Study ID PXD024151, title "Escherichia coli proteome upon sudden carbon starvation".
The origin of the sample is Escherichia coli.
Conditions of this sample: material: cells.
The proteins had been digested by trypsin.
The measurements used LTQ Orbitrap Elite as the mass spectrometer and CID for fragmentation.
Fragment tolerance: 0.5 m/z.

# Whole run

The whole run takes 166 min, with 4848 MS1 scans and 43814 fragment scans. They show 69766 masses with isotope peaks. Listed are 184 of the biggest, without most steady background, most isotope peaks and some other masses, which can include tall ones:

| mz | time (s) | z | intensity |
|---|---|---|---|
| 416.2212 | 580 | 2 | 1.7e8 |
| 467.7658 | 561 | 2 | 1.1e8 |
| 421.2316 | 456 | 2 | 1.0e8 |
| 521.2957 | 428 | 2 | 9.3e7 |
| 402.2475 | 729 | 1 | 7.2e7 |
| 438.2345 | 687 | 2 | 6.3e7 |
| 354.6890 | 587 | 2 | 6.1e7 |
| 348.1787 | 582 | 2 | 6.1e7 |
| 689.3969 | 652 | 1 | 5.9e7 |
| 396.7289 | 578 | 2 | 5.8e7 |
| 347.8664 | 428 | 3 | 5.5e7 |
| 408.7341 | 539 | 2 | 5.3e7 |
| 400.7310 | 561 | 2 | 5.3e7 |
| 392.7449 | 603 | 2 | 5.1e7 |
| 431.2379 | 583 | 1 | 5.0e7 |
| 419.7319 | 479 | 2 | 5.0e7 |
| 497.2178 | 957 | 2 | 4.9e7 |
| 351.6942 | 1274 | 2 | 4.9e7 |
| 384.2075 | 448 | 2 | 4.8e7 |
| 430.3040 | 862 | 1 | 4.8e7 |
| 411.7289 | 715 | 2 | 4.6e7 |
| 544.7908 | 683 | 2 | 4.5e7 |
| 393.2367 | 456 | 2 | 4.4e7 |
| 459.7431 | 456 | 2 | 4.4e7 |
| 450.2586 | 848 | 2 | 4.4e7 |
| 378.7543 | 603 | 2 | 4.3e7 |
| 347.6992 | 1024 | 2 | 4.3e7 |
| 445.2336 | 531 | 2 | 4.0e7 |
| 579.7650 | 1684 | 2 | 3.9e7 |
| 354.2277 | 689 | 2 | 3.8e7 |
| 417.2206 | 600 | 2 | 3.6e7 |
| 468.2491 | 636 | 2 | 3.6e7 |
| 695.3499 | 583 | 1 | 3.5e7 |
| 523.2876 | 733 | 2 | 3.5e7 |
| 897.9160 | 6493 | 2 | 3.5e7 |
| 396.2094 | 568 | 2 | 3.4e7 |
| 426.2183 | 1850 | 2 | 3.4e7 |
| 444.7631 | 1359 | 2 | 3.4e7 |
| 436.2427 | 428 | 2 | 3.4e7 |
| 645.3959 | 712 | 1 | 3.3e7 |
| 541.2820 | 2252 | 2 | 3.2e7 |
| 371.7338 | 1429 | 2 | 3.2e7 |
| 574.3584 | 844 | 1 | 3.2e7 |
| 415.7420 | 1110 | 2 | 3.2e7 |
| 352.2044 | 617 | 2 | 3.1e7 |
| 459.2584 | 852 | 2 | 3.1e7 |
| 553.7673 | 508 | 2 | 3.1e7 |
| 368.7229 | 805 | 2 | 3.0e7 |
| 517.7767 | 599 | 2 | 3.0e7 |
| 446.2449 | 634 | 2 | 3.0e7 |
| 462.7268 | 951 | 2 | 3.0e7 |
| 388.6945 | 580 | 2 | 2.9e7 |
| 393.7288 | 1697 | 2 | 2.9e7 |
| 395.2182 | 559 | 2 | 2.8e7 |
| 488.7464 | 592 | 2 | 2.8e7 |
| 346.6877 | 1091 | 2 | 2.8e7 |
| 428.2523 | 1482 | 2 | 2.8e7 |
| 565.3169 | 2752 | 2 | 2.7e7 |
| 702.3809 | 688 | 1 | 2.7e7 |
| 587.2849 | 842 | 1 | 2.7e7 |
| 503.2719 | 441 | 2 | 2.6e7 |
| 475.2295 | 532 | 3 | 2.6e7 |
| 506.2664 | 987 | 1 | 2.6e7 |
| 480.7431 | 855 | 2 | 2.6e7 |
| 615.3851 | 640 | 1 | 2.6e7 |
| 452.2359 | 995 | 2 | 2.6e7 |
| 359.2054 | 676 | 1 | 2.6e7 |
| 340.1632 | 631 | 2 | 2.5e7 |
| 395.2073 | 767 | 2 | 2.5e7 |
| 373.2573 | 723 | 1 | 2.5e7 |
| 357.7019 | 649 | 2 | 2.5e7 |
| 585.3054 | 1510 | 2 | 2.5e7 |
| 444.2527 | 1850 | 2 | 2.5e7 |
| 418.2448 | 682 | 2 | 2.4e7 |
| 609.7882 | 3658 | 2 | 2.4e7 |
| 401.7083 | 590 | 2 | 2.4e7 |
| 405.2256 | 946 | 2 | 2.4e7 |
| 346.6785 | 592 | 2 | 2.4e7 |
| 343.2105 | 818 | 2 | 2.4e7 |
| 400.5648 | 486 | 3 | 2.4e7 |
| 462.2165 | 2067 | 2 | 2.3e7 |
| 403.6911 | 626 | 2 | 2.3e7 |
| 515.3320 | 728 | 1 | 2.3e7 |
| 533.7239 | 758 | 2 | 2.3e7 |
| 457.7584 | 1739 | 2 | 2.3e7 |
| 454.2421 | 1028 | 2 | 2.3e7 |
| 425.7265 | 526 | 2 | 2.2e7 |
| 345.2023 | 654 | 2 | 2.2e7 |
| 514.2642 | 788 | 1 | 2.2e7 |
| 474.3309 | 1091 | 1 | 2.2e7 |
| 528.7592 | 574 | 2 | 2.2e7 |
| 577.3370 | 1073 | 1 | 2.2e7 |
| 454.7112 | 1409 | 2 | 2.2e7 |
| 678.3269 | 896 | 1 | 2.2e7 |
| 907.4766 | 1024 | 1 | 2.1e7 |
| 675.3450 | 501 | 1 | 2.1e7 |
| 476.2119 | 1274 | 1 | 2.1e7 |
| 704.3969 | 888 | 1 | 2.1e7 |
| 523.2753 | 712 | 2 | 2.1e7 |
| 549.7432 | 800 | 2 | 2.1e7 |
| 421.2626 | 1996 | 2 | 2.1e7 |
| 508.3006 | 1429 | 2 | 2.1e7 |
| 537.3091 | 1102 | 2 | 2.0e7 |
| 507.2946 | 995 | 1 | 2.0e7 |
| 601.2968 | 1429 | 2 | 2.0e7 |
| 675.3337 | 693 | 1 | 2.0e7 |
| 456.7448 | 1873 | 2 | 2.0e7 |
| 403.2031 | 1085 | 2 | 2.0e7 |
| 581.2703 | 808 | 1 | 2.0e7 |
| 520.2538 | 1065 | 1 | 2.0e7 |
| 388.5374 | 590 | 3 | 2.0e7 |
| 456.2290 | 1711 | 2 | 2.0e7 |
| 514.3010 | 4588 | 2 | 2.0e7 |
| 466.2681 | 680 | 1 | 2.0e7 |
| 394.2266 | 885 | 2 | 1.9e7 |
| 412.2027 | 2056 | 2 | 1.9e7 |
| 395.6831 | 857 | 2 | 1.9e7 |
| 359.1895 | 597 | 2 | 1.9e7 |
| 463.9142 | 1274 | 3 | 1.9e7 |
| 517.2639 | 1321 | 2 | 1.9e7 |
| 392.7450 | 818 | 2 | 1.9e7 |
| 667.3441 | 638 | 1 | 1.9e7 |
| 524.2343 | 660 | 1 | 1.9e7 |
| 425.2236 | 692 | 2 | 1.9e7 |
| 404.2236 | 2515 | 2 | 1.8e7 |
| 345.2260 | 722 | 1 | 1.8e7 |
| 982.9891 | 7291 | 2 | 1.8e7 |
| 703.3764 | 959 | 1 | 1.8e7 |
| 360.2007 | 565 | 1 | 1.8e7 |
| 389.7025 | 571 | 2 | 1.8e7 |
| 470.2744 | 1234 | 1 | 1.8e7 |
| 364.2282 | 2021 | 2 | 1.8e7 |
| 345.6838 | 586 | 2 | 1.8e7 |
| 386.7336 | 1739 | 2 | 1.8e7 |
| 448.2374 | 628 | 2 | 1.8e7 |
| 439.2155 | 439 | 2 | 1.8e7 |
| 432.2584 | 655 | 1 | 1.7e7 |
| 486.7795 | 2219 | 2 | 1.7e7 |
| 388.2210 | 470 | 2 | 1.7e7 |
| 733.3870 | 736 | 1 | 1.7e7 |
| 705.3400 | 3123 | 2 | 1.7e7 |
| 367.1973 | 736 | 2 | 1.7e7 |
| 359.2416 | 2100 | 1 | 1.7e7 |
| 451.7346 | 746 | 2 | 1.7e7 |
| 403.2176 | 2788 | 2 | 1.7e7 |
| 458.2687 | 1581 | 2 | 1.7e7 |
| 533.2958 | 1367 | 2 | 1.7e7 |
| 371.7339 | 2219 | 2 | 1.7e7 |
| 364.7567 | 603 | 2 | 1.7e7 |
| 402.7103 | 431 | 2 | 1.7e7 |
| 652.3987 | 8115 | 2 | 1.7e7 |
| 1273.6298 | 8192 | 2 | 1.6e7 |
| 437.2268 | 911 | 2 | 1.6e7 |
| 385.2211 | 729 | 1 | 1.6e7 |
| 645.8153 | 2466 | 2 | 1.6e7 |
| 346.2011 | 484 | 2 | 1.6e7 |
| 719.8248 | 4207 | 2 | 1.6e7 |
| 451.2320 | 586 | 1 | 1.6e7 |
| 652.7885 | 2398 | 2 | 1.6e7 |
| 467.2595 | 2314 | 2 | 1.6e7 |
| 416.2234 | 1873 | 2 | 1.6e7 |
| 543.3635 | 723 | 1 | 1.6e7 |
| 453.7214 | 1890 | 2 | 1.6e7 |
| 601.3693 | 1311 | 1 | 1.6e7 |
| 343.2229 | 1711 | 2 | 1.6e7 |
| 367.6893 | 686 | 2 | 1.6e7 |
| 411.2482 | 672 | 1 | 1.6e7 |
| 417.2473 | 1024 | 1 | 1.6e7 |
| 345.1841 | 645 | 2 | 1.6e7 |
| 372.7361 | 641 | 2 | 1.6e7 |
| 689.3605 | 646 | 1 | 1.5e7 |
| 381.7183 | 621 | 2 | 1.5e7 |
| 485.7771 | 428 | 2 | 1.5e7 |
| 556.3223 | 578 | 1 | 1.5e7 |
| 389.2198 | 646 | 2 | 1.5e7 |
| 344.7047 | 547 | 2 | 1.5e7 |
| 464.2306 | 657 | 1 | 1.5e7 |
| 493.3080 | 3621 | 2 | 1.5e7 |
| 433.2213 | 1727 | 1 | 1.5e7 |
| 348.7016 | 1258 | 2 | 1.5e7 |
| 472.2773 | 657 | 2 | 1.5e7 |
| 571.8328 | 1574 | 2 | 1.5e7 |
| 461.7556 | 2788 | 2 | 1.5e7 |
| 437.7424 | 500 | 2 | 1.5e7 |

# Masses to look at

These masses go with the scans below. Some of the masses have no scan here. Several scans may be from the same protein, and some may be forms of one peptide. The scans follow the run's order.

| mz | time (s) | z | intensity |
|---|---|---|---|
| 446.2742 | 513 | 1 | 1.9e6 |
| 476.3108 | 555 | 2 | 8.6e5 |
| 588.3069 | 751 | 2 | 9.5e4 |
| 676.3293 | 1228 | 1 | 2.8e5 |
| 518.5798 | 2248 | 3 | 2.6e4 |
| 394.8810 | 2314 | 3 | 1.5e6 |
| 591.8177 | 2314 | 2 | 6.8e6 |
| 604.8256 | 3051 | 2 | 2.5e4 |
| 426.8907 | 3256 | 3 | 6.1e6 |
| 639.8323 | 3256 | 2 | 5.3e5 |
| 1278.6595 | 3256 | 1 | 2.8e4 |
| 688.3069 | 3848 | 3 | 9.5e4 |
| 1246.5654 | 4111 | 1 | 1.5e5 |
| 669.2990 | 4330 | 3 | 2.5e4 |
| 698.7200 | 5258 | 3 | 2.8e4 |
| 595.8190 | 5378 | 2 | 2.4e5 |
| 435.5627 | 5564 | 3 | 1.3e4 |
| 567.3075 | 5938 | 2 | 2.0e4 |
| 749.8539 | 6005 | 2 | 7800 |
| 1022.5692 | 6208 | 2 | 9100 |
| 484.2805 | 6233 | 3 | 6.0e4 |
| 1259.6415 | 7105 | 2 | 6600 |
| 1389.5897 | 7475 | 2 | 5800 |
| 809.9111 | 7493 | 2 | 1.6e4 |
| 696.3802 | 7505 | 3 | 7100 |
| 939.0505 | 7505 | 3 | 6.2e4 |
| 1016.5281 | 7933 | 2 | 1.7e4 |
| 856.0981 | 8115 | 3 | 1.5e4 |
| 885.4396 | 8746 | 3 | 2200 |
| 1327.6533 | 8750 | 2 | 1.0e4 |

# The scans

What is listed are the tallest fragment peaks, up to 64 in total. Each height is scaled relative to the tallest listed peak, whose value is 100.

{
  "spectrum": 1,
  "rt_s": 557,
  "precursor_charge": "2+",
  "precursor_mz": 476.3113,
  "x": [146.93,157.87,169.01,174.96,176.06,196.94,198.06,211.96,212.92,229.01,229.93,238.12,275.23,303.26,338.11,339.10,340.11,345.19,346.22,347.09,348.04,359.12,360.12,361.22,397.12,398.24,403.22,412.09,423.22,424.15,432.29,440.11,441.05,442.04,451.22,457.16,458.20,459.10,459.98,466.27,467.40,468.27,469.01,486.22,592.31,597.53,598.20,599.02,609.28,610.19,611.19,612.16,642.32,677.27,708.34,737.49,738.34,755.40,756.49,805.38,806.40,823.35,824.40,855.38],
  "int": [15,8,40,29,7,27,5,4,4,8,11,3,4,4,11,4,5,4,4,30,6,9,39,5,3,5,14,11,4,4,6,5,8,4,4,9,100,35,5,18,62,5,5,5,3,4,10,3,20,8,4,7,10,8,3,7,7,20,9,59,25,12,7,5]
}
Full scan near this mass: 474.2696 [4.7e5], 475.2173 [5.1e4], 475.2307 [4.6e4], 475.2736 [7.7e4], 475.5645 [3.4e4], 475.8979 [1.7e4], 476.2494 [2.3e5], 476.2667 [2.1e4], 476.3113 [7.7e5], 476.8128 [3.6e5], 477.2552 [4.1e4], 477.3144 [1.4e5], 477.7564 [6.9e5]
Candidate: unknown

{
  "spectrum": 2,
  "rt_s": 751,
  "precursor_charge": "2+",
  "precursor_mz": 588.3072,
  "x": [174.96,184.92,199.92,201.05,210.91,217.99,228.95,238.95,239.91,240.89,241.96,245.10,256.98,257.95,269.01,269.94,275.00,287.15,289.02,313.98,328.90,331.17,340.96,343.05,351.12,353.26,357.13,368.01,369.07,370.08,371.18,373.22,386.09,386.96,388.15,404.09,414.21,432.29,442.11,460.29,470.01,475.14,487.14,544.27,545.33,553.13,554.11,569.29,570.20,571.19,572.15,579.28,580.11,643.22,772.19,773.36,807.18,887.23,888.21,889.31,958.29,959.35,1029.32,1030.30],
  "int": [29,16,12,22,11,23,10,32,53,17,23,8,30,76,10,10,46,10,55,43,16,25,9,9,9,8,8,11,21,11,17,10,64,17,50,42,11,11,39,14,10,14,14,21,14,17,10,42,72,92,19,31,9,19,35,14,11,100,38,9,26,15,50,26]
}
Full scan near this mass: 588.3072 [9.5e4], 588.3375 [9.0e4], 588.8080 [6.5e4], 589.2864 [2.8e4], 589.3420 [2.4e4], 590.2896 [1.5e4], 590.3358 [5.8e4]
Candidate: RLTGGSAEDAAK
Est. probability: 0.99
Peak labels:
mz,ion
887.23,b(9)
289.02,y(3)
1029.32,b(11)
404.09,y(4)
888.21,b(9) iso1
772.19,b(8)
579.28,parent-H2O^2
1030.30,b(11) iso1
958.29,b(10)
217.99,y(2)
241.96,a(2)
643.22,b(7)
371.18,b(3)
959.35,b(10) iso1
773.36,b(8) iso1
199.92,y(2)-H2O
343.05,a(3)

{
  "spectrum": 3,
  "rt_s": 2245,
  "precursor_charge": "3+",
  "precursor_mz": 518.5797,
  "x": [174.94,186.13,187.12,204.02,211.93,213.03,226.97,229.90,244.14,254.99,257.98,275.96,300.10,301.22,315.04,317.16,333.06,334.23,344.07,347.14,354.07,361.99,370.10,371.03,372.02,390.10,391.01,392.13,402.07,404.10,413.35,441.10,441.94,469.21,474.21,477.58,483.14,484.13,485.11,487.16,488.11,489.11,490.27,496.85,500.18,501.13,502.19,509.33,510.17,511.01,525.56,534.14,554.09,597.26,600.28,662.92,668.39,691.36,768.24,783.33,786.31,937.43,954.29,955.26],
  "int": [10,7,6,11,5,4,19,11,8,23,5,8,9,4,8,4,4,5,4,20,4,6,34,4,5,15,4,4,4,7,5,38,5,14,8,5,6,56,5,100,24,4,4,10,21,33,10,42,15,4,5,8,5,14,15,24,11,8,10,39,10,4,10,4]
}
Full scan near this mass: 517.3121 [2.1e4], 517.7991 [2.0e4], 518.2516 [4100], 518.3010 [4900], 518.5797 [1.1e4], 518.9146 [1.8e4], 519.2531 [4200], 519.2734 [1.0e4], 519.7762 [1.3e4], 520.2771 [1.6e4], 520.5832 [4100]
Candidate: DNSGHTGVGEIPGGEK
Est. probability: 0.99
Peak labels:
mz,ion
487.16,y(5)
488.11,y(5) iso1
662.92,y(14)^2
600.28,y(6)
390.10,y(4)
469.21,y(5)-H2O or b(10)-NH3^2
229.90,b(2)
786.31,y(8)
768.24,b(8)
954.29,b(10)
300.10,b(3)-NH3
534.14,b(11)^2
244.14,y(5)^2
483.14,a(5)
477.58,b(10)^2
317.16,b(3)
391.01,y(4) iso1
333.06,y(3)
955.26,b(10) iso1

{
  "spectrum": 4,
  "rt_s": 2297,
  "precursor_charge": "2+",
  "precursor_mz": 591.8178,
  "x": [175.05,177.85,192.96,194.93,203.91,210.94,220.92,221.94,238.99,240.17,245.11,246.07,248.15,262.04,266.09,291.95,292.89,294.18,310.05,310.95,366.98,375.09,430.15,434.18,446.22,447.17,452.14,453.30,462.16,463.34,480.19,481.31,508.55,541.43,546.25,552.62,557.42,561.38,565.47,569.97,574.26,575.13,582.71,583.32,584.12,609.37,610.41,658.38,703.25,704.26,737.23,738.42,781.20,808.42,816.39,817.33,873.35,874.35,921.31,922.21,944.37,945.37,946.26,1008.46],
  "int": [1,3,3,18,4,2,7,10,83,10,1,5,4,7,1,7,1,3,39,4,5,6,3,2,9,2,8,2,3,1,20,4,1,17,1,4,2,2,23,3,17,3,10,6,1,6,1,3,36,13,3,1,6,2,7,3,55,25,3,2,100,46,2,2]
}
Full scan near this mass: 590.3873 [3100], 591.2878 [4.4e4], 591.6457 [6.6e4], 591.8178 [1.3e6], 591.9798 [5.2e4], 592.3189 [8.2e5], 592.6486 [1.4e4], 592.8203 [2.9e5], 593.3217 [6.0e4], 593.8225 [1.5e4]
Candidate: THAGIEQAISR
Est. probability: 0.99
Peak labels:
mz,ion
944.37,y(9)
238.99,b(2)
873.35,y(8)
945.37,y(9) iso1
310.05,b(3)
703.25,y(6)
874.35,y(8) iso1
480.19,b(5)
574.26,y(5)
541.43,y(10)^2
704.26,y(6) iso1
221.94,b(2)-NH3
582.71,parent-H2O^2
446.22,y(4)
291.95,b(3)-H2O
816.39,y(7)
220.92,b(2)-H2O
262.04,y(2)
375.09,y(3)
366.98,b(4)
481.31,b(5) iso1
737.23,b(7)
575.13,y(5) iso1
462.16,b(5)-H2O
921.31,b(9)
817.33,y(7) iso1
808.42,b(8)
922.21,b(9) iso1
447.17,y(4) iso1
1008.46,b(10)
175.05,y(1)
738.42,b(7) iso1
463.34,b(5)-H2O iso1

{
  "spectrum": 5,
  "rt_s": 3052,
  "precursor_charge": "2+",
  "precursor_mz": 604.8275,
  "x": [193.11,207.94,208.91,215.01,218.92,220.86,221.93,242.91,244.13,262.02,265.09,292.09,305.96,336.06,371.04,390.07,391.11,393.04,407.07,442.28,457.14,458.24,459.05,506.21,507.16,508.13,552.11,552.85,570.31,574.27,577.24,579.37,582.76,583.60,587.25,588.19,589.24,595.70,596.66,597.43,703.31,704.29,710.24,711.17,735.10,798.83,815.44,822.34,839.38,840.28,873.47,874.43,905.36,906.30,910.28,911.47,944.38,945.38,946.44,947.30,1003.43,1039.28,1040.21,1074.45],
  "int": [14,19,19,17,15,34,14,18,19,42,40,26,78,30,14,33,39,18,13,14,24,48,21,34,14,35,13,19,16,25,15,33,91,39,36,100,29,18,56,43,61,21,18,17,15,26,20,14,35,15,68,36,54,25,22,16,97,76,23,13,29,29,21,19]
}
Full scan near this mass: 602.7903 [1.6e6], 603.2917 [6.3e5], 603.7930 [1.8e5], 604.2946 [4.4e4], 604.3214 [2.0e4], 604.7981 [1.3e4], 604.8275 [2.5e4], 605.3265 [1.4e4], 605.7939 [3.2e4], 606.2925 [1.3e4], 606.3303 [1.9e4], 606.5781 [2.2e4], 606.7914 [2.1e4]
Against scan 4, the neutral mass is about 26.02 Da heavier. The peaks in common include that scan's y(2), y(5), y(6), y(8) and y(9). Moved by the same mass: scan 4's b(2) to 265.09, b(3) to 336.06, b(4) to 393.04, b(5) to 506.21.
Candidate: (+26)-THAGIEQAISR
Est. probability: 0.75
Not ruled out: something unlisted (prob. 0.25)
Peak labels:
mz,ion
944.38,y(9)
873.47,y(8)
703.31,y(6)
262.02,y(2)
265.09,b(2)
874.43,y(8) iso1
506.21,b(5)
336.06,b(3)
574.27,y(5)
704.29,y(6) iso1
244.13,y(2)-H2O
393.04,b(4)
595.70,parent-H2O^2
507.16,b(5) iso1

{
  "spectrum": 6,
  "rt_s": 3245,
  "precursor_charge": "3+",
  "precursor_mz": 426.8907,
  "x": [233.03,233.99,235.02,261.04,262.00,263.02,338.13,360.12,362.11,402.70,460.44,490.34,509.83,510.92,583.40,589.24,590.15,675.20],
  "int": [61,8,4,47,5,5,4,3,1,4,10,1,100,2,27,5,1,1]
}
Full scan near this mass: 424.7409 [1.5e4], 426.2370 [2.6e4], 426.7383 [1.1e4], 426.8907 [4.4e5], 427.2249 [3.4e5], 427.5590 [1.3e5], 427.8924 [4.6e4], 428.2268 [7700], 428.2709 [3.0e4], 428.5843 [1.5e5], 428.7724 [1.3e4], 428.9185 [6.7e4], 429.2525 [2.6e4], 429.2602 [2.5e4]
Candidate: IFVDEGPSMKR
Est. probability: 0.99
Peak labels:
mz,ion
509.83,y(9)^2
233.03,a(2)
261.04,b(2)
583.40,y(10)^2
460.44,y(8)^2
402.70,y(7)^2
338.13,y(6)^2
360.12,b(3)
675.20,y(6)

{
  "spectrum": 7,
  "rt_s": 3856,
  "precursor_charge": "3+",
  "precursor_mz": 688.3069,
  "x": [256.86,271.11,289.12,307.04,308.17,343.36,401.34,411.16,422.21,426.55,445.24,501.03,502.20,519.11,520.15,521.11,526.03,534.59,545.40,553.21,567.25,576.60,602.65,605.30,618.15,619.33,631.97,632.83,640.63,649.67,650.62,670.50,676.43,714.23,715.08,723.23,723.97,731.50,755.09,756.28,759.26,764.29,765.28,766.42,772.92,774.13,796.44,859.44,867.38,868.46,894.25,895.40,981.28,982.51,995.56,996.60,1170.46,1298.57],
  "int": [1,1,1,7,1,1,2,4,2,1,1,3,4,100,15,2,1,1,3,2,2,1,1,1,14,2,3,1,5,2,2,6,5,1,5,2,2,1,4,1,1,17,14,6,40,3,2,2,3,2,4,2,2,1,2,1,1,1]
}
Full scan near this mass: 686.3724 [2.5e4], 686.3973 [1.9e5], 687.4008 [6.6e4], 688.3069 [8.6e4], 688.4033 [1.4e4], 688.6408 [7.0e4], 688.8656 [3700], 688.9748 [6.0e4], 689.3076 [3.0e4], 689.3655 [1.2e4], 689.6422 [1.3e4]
Candidate: HVANMENANSTEFVPDC(cam)K
Est. probability: 0.99
Peak labels:
mz,ion
519.11,y(4)
772.92,b(14)^2
764.29,b(14)-NH3^2 or b(14)-H2O^2
520.15,y(4) iso1
618.15,y(5)
307.04,y(2)
640.63,b(12)-H2O^2
894.25,y(7)
502.20,y(4)-NH3
501.03,y(4)-H2O
867.38,b(8)
995.56,y(8)
895.40,y(7) iso1
796.44,b(7)
981.28,b(9)
723.23,b(13)^2
553.21,b(5)
619.33,y(5) iso1
868.46,b(8) iso1
996.60,y(8) iso1

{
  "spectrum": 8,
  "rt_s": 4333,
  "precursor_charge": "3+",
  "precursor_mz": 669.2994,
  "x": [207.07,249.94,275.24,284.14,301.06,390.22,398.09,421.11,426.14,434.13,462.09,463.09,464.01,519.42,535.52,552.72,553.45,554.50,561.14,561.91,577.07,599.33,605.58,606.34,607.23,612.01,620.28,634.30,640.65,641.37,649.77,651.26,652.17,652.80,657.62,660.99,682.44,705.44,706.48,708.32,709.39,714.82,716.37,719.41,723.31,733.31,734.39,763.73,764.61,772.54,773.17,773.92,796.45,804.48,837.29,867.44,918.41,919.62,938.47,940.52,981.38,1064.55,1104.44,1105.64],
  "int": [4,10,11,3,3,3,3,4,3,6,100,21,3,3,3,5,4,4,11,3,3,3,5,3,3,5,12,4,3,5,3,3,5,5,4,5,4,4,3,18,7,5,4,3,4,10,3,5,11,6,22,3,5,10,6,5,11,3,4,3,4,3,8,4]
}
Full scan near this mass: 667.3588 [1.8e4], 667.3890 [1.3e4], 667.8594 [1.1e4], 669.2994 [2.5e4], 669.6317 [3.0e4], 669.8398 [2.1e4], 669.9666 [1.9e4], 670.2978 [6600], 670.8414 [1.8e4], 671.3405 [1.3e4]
Compared with scan 7, the neutral mass is about 57.02 Da lighter. Shared peaks include that scan's b(9), b(13)^2 and b(14)^2. Moved by the same mass: that scan's y(2) to 249.94, y(4) to 462.09, y(5) to 561.14, y(7) to 837.29, y(8) to 938.47.
Candidate: HVANMENANSTEFVPDCK
Est. probability: 0.99
Peak labels:
mz,ion
462.09,y(4)
773.17,b(14)^2
463.09,y(4) iso1
708.32,y(6)
561.14,y(5)
249.94,y(2)
709.39,y(6) iso1
837.29,y(7)
938.47,y(8)
723.31,b(13)^2
981.38,b(9)
649.77,b(12)^2

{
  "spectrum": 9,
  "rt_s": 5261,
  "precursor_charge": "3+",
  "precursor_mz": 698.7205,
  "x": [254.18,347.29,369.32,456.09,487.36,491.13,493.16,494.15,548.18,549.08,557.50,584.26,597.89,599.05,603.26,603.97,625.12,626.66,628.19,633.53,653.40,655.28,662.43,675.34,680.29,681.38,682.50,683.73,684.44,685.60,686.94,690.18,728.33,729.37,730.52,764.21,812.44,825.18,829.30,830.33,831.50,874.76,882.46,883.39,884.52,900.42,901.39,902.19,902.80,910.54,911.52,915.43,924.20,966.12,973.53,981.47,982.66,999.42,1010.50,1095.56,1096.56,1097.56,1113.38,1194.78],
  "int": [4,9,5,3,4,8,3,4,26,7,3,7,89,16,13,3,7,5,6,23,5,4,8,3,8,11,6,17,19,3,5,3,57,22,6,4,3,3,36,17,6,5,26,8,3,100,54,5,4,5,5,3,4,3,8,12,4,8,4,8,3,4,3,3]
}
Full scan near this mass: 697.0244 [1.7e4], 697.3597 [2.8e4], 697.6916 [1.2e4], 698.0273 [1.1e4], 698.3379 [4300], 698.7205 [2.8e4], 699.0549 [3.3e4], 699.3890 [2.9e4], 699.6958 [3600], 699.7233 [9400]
Candidate: RPDYAPPLANVATPNAVVTK
Est. probability: 0.99
Peak labels:
mz,ion
900.42,y(9)
597.89,b(11)^2
728.33,y(7)
901.39,y(9) iso1
829.30,y(8)
882.46,y(9)-H2O or a(8)
548.18,b(10)^2
633.53,b(12)^2
729.37,y(7) iso1
683.73,b(13)^2
830.33,y(8) iso1
603.26,b(5)
981.47,b(9)
347.29,y(3)
999.42,y(10)
369.32,b(3)
910.54,b(8)
982.66,b(9) iso1
254.18,b(2)
557.50,y(11)^2
812.44,y(8)-NH3

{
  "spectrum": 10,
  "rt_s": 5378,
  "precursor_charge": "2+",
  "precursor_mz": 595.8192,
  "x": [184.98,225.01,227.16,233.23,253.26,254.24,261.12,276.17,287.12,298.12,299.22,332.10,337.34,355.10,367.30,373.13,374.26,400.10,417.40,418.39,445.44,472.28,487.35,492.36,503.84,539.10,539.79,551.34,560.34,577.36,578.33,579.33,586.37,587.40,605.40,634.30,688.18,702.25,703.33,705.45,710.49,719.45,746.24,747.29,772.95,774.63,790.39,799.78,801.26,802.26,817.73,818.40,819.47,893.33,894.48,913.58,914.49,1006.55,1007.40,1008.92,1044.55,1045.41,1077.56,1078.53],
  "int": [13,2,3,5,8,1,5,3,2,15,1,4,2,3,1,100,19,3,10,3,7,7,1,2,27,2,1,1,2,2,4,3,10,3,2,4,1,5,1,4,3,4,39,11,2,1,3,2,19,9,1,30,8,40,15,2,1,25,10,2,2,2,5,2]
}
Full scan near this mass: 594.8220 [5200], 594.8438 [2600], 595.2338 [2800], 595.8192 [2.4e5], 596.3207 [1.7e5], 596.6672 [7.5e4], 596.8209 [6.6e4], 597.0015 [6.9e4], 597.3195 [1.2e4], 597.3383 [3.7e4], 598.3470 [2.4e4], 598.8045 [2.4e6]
Candidate: IALFC(cam)NVPEK
Est. probability: 0.99
Peak labels:
mz,ion
373.13,y(3)
893.33,y(7)
746.24,y(6)
818.40,b(7)
503.84,y(8)^2
1006.55,y(8)
801.26,b(7)-NH3
374.26,y(3) iso1
298.12,b(3)
894.48,y(7) iso1
184.98,b(2)
747.29,y(6) iso1
586.37,y(5)
417.40,a(4)
1007.40,y(8) iso1
802.26,b(7)-NH3 iso1
819.47,b(7) iso1
445.44,b(4)
472.28,y(4)
1077.56,y(9)
702.25,b(6)-NH3
719.45,b(6)
355.10,y(3)-H2O
790.39,a(7)
276.17,y(2)
577.36,a(5)
605.40,b(5)
1078.53,y(9) iso1
703.33,b(6)-NH3 iso1

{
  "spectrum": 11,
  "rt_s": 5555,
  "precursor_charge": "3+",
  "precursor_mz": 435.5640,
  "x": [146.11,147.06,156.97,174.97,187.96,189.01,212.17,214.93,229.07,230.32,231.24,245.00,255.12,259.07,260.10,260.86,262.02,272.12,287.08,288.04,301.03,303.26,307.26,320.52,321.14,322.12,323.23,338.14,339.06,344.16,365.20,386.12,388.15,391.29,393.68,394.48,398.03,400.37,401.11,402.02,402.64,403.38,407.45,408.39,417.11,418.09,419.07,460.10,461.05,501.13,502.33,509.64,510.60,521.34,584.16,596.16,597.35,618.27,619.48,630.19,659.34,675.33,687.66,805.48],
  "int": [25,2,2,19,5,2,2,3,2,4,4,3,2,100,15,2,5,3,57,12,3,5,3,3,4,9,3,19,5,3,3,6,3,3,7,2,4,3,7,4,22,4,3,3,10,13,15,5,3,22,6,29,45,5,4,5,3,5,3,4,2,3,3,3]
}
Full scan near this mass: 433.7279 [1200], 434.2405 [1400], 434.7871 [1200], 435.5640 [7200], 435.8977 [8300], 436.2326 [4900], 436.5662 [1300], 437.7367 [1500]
Relative to scan 6, this peptide measures about 26.02 Da heavier. The peaks in common include scan 6's y(6), y(6)^2, y(7)^2, y(8)^2 and y(9)^2. Shifted by that mass: scan 6's b(2) to 287.08, b(3) to 386.12.
Candidate: (+26)-IFVDEGPSMKR
Est. probability: 0.80
Not ruled out: something unlisted (prob. 0.20)
Peak labels:
mz,ion
259.07,a(2)
287.08,b(2)
509.64,y(9)^2
501.13,b(4)
402.64,y(7)^2
338.14,y(6)^2
174.97,y(1)
417.11,y(3)-NH3
502.33,b(4) iso1
386.12,b(3)
618.27,y(5)
460.10,y(8)^2
630.19,b(5)
675.33,y(6)

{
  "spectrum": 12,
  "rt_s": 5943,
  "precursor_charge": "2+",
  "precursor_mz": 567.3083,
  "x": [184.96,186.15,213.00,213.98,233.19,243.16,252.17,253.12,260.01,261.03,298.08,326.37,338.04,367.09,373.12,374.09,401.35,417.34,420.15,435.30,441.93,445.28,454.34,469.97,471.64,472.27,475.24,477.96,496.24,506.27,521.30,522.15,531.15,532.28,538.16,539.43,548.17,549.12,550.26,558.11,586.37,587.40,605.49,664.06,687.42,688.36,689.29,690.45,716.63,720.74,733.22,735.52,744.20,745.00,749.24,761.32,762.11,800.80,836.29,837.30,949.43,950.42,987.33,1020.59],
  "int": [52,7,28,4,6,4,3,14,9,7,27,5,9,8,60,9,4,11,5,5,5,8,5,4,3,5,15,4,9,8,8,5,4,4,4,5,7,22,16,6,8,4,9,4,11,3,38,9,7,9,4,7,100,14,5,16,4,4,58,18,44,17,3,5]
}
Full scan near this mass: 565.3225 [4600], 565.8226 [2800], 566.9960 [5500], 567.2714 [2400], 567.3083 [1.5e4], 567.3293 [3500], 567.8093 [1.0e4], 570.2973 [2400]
Against scan 10, this peptide measures about 57.02 Da lighter. The peaks in common include scan 10's b(2), b(3), b(4), y(3), y(4) and y(5). Shifted by that mass: scan 10's b(5) to 548.17, b(7) to 761.32, y(6) to 689.29, y(7) to 836.29, y(8) to 949.43.
Candidate: IALFCNVPEK
Est. probability: 0.99
Peak labels:
mz,ion
744.20,b(7)-NH3
373.12,y(3)
836.29,y(7)
184.96,b(2)
949.43,y(8)
689.29,y(6)
298.08,b(3)
837.30,y(7) iso1
950.42,y(8) iso1
761.32,b(7)
475.24,y(8)^2
690.45,y(6) iso1
374.09,y(3) iso1
445.28,b(4)
586.37,y(5)
548.17,b(5)
1020.59,y(9)
472.27,y(4)
587.40,y(5) iso1
987.33,b(9)

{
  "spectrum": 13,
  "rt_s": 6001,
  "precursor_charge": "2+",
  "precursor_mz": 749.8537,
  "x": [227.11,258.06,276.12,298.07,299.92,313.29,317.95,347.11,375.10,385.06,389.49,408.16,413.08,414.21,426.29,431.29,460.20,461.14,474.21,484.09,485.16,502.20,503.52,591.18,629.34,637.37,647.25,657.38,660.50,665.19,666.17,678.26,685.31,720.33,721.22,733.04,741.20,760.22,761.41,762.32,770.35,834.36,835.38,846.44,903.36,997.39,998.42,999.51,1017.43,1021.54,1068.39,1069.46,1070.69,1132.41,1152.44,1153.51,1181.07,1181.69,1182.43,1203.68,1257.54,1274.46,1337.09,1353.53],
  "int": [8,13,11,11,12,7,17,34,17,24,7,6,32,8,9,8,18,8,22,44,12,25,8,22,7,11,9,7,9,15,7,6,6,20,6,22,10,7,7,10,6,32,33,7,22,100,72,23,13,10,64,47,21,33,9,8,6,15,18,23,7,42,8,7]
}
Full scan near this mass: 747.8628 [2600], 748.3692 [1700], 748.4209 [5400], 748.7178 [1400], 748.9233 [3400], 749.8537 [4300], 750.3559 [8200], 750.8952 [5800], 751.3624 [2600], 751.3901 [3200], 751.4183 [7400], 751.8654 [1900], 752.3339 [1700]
Candidate: EGMLAYNEMIAEK
Est. probability: 0.99
Peak labels:
mz,ion
997.39,y(8)
998.42,y(8) iso1
1068.39,y(9)
1069.46,y(9) iso1
484.09,b(5)-H2O
347.11,y(3)
413.08,b(4)-H2O
834.36,y(7)
502.20,b(5)
591.18,y(5) or y(10)^2
474.21,a(5)
720.33,y(6)
460.20,y(4)
317.95,b(3)
665.19,b(6)
1181.69,y(10)
258.06,y(2)-H2O
485.16,b(5)-H2O iso1
299.92,b(3)-H2O
276.12,y(2)
762.32,b(7)-NH3
647.25,b(6)-H2O
1152.44,b(10)
431.29,b(4)
1153.51,b(10) iso1
414.21,b(4)-H2O iso1
461.14,y(4) iso1
666.17,b(6) iso1
685.31,y(12)^2
721.22,y(6) iso1

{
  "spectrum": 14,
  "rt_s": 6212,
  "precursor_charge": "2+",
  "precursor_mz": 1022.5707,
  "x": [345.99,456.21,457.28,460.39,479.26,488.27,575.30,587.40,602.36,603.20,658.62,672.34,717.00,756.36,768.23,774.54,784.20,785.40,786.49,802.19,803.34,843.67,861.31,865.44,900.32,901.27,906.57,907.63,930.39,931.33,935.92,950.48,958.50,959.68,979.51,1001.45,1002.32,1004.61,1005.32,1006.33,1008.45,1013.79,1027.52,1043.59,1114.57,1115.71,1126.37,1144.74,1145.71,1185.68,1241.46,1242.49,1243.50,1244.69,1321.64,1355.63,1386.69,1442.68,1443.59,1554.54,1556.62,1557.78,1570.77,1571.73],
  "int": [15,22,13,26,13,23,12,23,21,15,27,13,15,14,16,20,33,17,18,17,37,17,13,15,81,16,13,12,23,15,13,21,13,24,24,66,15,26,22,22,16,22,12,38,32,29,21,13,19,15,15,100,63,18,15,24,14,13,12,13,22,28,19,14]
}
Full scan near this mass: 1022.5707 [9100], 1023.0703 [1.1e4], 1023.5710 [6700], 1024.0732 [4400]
Candidate: (+26)-KGYINSLGALTGGQALQQAK
Est. probability: 0.65
Not ruled out: something unlisted (prob. 0.35)
Peak labels:
mz,ion
1242.49,y(13)
900.32,y(9)
1001.45,y(10)
1243.50,y(13) iso1
1043.59,b(10)
784.20,b(7)-H2O
1114.57,y(11)
1115.71,y(11) iso1
1355.63,y(14)
930.39,b(9)
488.27,b(4)
587.40,y(5)
456.21,y(4)-H2O
1556.62,y(16)
1013.79,parent-H2O^2
602.36,b(5)
1570.77,b(16)
786.49,y(7)
802.19,b(7)
901.27,y(9) iso1
345.99,y(3)
1185.68,y(12)
1002.32,y(10) iso1
931.33,b(9) iso1
1571.73,b(16) iso1
1386.69,b(14)
672.34,b(6)-NH3
1144.74,b(11)
1442.68,y(15)
1443.59,y(15) iso1

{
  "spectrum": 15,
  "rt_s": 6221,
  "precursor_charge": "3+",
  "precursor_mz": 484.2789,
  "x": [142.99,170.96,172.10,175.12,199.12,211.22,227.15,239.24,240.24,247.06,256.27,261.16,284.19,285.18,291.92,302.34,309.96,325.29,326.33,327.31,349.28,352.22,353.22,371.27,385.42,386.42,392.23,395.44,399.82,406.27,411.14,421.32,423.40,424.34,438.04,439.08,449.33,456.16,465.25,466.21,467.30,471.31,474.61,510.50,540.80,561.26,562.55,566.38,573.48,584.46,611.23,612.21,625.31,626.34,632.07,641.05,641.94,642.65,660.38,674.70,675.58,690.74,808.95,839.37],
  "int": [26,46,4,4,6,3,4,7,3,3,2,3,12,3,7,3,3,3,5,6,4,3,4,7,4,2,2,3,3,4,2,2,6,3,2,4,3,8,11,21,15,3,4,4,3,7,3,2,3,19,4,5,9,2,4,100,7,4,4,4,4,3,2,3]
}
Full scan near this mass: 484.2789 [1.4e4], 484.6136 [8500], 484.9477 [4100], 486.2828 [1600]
Candidate: AVISLKDVDSIYK
Est. probability: 0.99
Peak labels:
mz,ion
641.05,y(11)^2
170.96,b(2)
142.99,a(2) or b(3)^2
466.21,b(5)-H2O
584.46,y(10)^2
284.19,b(3)
625.31,y(5)
371.27,b(4)
423.40,y(3)
839.37,y(7)
626.34,y(5) iso1

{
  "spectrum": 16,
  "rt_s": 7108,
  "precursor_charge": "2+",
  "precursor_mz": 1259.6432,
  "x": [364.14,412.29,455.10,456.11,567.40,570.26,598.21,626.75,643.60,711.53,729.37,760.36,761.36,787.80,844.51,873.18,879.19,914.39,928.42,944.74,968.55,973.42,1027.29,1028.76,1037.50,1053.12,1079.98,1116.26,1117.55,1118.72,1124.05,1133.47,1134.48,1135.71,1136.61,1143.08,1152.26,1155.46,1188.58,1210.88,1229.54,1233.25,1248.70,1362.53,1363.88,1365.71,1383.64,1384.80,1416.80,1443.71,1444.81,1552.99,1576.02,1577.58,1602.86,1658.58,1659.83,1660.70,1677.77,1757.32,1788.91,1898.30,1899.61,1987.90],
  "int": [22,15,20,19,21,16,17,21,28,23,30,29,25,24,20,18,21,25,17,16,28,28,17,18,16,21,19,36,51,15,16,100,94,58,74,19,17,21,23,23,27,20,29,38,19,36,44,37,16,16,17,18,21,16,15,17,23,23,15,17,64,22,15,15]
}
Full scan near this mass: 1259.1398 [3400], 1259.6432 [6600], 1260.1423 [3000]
Candidate: no peptide assigned

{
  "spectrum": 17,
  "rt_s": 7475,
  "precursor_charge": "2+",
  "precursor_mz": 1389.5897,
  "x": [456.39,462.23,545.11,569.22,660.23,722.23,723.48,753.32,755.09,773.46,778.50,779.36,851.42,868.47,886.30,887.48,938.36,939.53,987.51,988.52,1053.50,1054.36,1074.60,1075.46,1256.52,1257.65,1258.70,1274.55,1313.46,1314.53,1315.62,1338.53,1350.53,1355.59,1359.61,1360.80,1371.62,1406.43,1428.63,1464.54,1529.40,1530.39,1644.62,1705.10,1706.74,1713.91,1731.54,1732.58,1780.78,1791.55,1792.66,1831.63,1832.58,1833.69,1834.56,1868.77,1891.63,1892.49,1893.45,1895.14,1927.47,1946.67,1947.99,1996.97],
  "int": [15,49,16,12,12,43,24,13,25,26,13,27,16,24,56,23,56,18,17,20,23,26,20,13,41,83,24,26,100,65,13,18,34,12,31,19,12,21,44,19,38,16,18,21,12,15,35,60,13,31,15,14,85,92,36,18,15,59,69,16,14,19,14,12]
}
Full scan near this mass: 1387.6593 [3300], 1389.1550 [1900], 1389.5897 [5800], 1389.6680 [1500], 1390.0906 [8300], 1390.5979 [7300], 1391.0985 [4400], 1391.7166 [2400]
Candidate: TDADAADLITSDC(cam)DPYDSEFITGER via the M+1 peak
Est. probability: 0.25
Not ruled out: something unlisted (prob. 0.75)
Peak labels:
mz,ion
1313.46,y(11)
1314.53,y(11) iso1
938.36,y(8)
886.30,b(9)
462.23,y(4)
1428.63,y(12)
722.23,y(6)
773.46,b(8)
755.09,b(8)-H2O
868.47,b(9)-H2O
887.48,b(9) iso1
1053.50,y(9)
1074.60,b(11)
1464.54,b(14)
939.53,y(8) iso1
1338.53,y(24)^2
987.51,b(10)
545.11,b(6)
851.42,y(7)
1891.63,y(16)
1075.46,b(11) iso1
660.23,b(7)
1706.74,b(16)-H2O

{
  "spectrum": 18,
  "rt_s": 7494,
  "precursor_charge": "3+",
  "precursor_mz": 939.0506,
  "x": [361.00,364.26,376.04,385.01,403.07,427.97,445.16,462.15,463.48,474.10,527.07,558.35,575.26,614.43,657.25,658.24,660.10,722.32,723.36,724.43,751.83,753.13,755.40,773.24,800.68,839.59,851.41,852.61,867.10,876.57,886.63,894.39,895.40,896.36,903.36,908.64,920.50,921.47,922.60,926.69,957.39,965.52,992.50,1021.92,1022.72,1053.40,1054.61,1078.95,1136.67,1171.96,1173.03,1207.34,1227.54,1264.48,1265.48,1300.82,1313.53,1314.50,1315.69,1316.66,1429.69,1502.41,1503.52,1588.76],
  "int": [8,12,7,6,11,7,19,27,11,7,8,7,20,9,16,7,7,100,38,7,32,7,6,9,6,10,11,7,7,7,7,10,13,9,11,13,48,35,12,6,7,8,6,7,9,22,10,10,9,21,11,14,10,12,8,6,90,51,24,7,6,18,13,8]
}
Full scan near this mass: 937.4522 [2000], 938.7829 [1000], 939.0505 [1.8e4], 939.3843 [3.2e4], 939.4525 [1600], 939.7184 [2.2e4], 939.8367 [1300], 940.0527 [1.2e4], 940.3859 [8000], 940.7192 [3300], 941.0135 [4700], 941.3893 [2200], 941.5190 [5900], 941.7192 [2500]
Candidate: no confident match

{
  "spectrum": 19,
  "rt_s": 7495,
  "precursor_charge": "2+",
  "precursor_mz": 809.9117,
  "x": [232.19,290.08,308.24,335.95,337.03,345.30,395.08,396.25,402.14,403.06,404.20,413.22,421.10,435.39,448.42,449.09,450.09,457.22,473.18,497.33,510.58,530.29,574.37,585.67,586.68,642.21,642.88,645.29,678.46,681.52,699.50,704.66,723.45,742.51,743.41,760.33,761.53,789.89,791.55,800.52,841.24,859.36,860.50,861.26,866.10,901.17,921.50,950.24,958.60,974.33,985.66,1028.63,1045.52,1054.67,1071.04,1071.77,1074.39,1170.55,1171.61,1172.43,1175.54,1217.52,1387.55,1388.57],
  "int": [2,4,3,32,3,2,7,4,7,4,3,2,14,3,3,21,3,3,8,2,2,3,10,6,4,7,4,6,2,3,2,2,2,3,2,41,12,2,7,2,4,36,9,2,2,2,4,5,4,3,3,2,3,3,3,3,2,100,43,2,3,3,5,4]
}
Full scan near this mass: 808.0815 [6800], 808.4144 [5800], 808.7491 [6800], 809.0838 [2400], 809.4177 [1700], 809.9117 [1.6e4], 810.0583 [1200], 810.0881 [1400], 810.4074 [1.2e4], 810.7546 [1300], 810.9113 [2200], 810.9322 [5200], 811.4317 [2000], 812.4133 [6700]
Candidate: GDYLPDVVDATAGLGR
Est. probability: 0.99
Peak labels:
mz,ion
1170.55,y(12)
1171.61,y(12) iso1
760.33,y(8)
859.36,y(9)
335.95,b(3)
449.09,b(4)
421.10,a(4)
574.37,y(6)
860.50,y(9) iso1
473.18,y(5)
402.14,y(4)
645.29,y(7)
1387.55,b(14)
1388.57,b(14) iso1
958.60,y(10)
1217.52,b(12)
974.33,b(9)
1045.52,b(10)
450.09,b(4) iso1
232.19,y(2)

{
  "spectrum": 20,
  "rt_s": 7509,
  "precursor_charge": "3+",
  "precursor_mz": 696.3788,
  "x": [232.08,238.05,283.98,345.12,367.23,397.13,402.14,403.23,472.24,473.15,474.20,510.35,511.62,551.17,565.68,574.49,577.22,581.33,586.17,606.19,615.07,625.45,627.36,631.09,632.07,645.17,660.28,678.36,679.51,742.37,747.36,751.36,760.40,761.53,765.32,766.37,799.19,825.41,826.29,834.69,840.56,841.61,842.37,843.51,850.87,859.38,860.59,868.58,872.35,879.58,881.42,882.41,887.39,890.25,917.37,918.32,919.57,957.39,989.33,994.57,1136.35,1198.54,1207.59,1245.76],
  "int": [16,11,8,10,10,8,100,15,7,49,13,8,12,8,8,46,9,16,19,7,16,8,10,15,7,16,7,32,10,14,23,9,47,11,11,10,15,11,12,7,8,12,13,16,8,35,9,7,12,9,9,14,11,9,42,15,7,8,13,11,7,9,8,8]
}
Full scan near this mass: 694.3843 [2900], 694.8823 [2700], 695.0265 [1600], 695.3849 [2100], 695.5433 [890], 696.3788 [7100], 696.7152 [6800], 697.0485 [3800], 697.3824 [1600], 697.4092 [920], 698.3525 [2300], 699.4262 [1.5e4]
Against scan 19, this peptide measures about 468.31 Da heavier. Recurring here: scan 19's y(2), y(4), y(5), y(6), y(7), y(8) and y(9). Moved by the same mass: scan 19's b(4) to 917.37 (b(9) here).
Candidate: AVGIKGDYLPDVVDATAGLGR
Est. probability: 0.99
Peak labels:
mz,ion
402.14,y(4)
473.15,y(5)
760.40,y(8)
574.49,y(6)
917.37,b(9)
859.38,y(9)
586.17,y(12)^2
843.51,b(17)^2
645.17,y(7)
232.08,y(2)
403.23,y(4) iso1
918.32,b(9) iso1
742.37,y(8)-H2O
474.20,y(5) iso1
842.37,y(9)-NH3
872.35,b(18)^2
761.53,y(8) iso1
345.12,y(3)
627.36,y(7)-H2O
957.39,b(20)^2
565.68,b(11)^2
919.57,b(19)-H2O^2

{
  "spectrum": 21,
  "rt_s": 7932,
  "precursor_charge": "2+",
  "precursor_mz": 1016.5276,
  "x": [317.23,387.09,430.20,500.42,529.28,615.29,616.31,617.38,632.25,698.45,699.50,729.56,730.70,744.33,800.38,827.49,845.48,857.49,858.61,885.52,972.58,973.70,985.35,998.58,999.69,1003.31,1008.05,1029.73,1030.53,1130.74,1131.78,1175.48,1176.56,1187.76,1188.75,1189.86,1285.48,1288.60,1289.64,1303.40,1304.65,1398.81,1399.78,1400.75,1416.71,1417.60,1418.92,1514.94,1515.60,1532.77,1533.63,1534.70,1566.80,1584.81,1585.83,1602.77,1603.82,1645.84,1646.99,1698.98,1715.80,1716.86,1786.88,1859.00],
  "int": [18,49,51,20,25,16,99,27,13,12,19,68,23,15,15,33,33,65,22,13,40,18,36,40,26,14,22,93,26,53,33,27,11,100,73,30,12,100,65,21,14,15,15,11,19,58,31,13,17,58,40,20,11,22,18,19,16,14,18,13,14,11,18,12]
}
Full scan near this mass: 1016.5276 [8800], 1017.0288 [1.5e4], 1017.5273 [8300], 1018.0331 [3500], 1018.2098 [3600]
Candidate: IC(cam)LIDETGTGDGALSVLAAR
Est. probability: 0.99
Peak labels:
mz,ion
1288.60,y(14)
1187.76,y(13)
616.31,y(6)
1029.73,y(11)
1188.75,y(13) iso1
729.56,y(7)
857.49,y(9)
1289.64,y(14) iso1
1532.77,y(16)
1417.60,y(15)
1130.74,y(12)
430.20,y(4)
387.09,b(3)
972.58,y(10)
1533.63,y(16) iso1
985.35,b(9)-H2O
827.49,b(7)-H2O
1131.78,y(12) iso1
845.48,b(7)
617.38,y(6) iso1
1175.48,b(11)
529.28,y(5)
730.70,y(7) iso1
1584.81,b(16)-H2O
858.61,y(9) iso1
1303.40,b(13)
500.42,b(4)
1416.71,b(14)
1602.77,b(16)
1585.83,b(16)-H2O iso1
317.23,y(3)
973.70,y(10) iso1
1786.88,b(18)
1646.99,y(17) iso1
615.29,b(5)
1603.82,b(16) iso1
800.38,y(8)
744.33,b(6)
1399.78,y(15)-H2O
1645.84,y(17)
1715.80,b(17)
1003.31,b(9)
1285.48,b(13)-H2O
1716.86,b(17) iso1
1400.75,y(15)-H2O iso1
1176.56,b(11) iso1

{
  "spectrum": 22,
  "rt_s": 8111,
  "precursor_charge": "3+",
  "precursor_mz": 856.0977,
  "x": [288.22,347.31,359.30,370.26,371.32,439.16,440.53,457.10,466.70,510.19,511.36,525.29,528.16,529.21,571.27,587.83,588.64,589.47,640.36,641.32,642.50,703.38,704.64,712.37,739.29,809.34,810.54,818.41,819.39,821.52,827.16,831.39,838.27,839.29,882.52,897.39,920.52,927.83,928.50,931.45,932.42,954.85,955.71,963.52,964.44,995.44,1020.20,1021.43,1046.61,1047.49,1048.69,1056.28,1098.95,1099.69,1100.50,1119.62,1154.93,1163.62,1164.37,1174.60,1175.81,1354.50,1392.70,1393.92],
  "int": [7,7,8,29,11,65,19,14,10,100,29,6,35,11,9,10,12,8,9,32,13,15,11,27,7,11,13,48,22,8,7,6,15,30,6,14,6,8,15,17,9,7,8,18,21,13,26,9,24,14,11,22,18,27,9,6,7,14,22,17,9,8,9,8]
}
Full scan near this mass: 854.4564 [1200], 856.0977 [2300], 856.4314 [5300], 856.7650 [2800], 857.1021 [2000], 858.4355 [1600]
Candidate: (fo)-VLESAIANAEHNDGADIDDLKVTK
Est. probability: 0.90
Peak labels:
mz,ion
510.19,b(5)-H2O
439.16,b(4)-H2O
818.41,y(7)
528.16,b(5)
641.32,b(6)
511.36,b(5)-H2O iso1
370.26,b(3)
712.37,b(7)
1020.20,y(19)^2
1046.61,y(9) or b(20)^2
819.39,y(7) iso1
963.52,y(18)^2
1098.95,y(21)^2
931.45,y(8)
1174.60,y(11)
703.38,y(6)
457.10,b(4)
897.39,b(9)
1163.62,b(11) or y(22)^2
642.50,b(6) iso1
529.21,b(5) iso1
809.34,b(8)-NH3 or b(16)-H2O^2
587.83,y(11)^2
1392.70,b(13)
927.83,y(17)^2
347.31,y(3)

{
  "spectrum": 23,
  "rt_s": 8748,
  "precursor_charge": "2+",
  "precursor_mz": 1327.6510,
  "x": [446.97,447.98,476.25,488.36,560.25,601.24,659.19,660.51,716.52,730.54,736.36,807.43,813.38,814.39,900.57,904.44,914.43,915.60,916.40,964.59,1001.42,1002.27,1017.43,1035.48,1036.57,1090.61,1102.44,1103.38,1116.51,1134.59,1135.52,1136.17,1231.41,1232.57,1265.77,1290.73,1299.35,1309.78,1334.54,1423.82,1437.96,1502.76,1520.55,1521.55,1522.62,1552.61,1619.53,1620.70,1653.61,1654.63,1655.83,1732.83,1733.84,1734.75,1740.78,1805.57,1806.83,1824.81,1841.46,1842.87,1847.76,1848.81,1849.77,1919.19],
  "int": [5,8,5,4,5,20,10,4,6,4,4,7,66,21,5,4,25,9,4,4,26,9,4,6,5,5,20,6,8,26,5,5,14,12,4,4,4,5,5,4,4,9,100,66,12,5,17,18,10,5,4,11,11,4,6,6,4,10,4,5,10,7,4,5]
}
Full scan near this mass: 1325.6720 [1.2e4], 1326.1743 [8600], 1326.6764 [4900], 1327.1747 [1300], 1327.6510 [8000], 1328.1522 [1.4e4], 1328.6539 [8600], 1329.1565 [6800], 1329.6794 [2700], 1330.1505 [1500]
Candidate: GLAYAPYADLVWCETSTPDLELAR
Est. probability: 0.99
Peak labels:
mz,ion
1520.55,y(13)
813.38,y(7)
1521.55,y(13) iso1
1134.59,b(11)
1001.42,y(9)
914.43,y(8)
814.39,y(7) iso1
1102.44,y(10)
601.24,y(5)
1620.70,y(14) iso1
1619.53,y(14)
1231.41,y(11)
1232.57,y(11) iso1
1732.83,y(15)
1733.84,y(15) iso1
1653.61,b(15)
659.19,y(12)-H2O^2 or y(12)-NH3^2
1847.76,y(16)
915.60,y(8) iso1
1002.27,y(9) iso1
807.43,b(8)
1848.81,y(16) iso1
1035.48,b(10)
1103.38,y(10) iso1
1740.78,b(16)
1552.61,b(14)
1135.52,b(11) iso1
1334.54,y(12)
476.25,b(5)
1654.63,b(15) iso1
488.36,y(4)
904.44,b(9)-H2O
736.36,b(7)
1017.43,b(10)-H2O

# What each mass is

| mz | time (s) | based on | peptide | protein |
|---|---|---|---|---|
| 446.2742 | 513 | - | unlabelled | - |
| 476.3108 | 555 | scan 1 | unlabelled | - |
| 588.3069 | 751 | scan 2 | RLTGGSAEDAAK | kdgK |
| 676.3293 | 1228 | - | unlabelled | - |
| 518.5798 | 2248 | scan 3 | DNSGHTGVGEIPGGEK | gudD |
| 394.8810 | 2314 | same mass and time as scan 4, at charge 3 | THAGIEQAISR | aceA |
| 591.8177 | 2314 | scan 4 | THAGIEQAISR | aceA |
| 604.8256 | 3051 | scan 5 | (+26)-THAGIEQAISR (uncertain) | aceA, if the peptide is right |
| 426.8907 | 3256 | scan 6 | IFVDEGPSMKR | rplV |
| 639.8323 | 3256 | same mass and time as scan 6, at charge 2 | IFVDEGPSMKR | rplV |
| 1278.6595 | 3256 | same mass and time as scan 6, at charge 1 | IFVDEGPSMKR | rplV |
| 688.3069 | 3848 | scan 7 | HVANMENANSTEFVPDC(cam)K | pyrG |
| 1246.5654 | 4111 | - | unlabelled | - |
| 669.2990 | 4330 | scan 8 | HVANMENANSTEFVPDCK | pyrG |
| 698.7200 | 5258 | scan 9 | RPDYAPPLANVATPNAVVTK | rsmJ |
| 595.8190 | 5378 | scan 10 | IALFC(cam)NVPEK | pyrG |
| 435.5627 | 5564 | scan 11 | (+26)-IFVDEGPSMKR (uncertain) | rplV, if the peptide is right |
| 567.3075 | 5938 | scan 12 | IALFCNVPEK | pyrG |
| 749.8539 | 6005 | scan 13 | EGMLAYNEMIAEK | cheB |
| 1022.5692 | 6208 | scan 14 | (+26)-KGYINSLGALTGGQALQQAK (uncertain) | aceA, if the peptide is right |
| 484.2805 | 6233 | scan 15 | AVISLKDVDSIYK | pyrG |
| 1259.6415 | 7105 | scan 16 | unlabelled | - |
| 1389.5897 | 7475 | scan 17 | TDADAADLITSDC(cam)DPYDSEFITGER via the M+1 peak (only a guess) | aceA, if the peptide is right |
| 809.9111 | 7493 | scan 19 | GDYLPDVVDATAGLGR | rsmJ |
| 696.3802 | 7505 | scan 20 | AVGIKGDYLPDVVDATAGLGR | rsmJ |
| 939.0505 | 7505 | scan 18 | unlabelled | - |
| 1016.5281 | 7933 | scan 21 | IC(cam)LIDETGTGDGALSVLAAR | rsmJ |
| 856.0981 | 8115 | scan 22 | (fo)-VLESAIANAEHNDGADIDDLKVTK | rplV |
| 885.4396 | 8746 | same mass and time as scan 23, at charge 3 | GLAYAPYADLVWCETSTPDLELAR | aceA |
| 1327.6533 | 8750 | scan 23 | GLAYAPYADLVWCETSTPDLELAR | aceA |

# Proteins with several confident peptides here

- Scans 4 and 23: 2 peptides of Isocitrate lyase (aceA, P0A9G6). These scans cover residues 265-299 of its 434 residues. Scans 5, 14 and 17 may belong here too.
- Scans 6 and 22: 2 peptides of Large ribosomal subunit protein uL22 (rplV, P61177). These scans cover residues 50-84 of its 110 residues. Scan 11 may belong here too.
- Scans 7, 8, 10, 12 and 15: 3 peptides of CTP synthase (pyrG, P0A7E7). These scans cover residues 224-246 and 392-409 of its 545 residues.
- Scans 9, 19, 20 and 21: 4 peptides of Ribosomal RNA small subunit methyltransferase J (rsmJ, P68568). These scans cover residues 3-22, 81-101 and 219-238 of its 250 residues.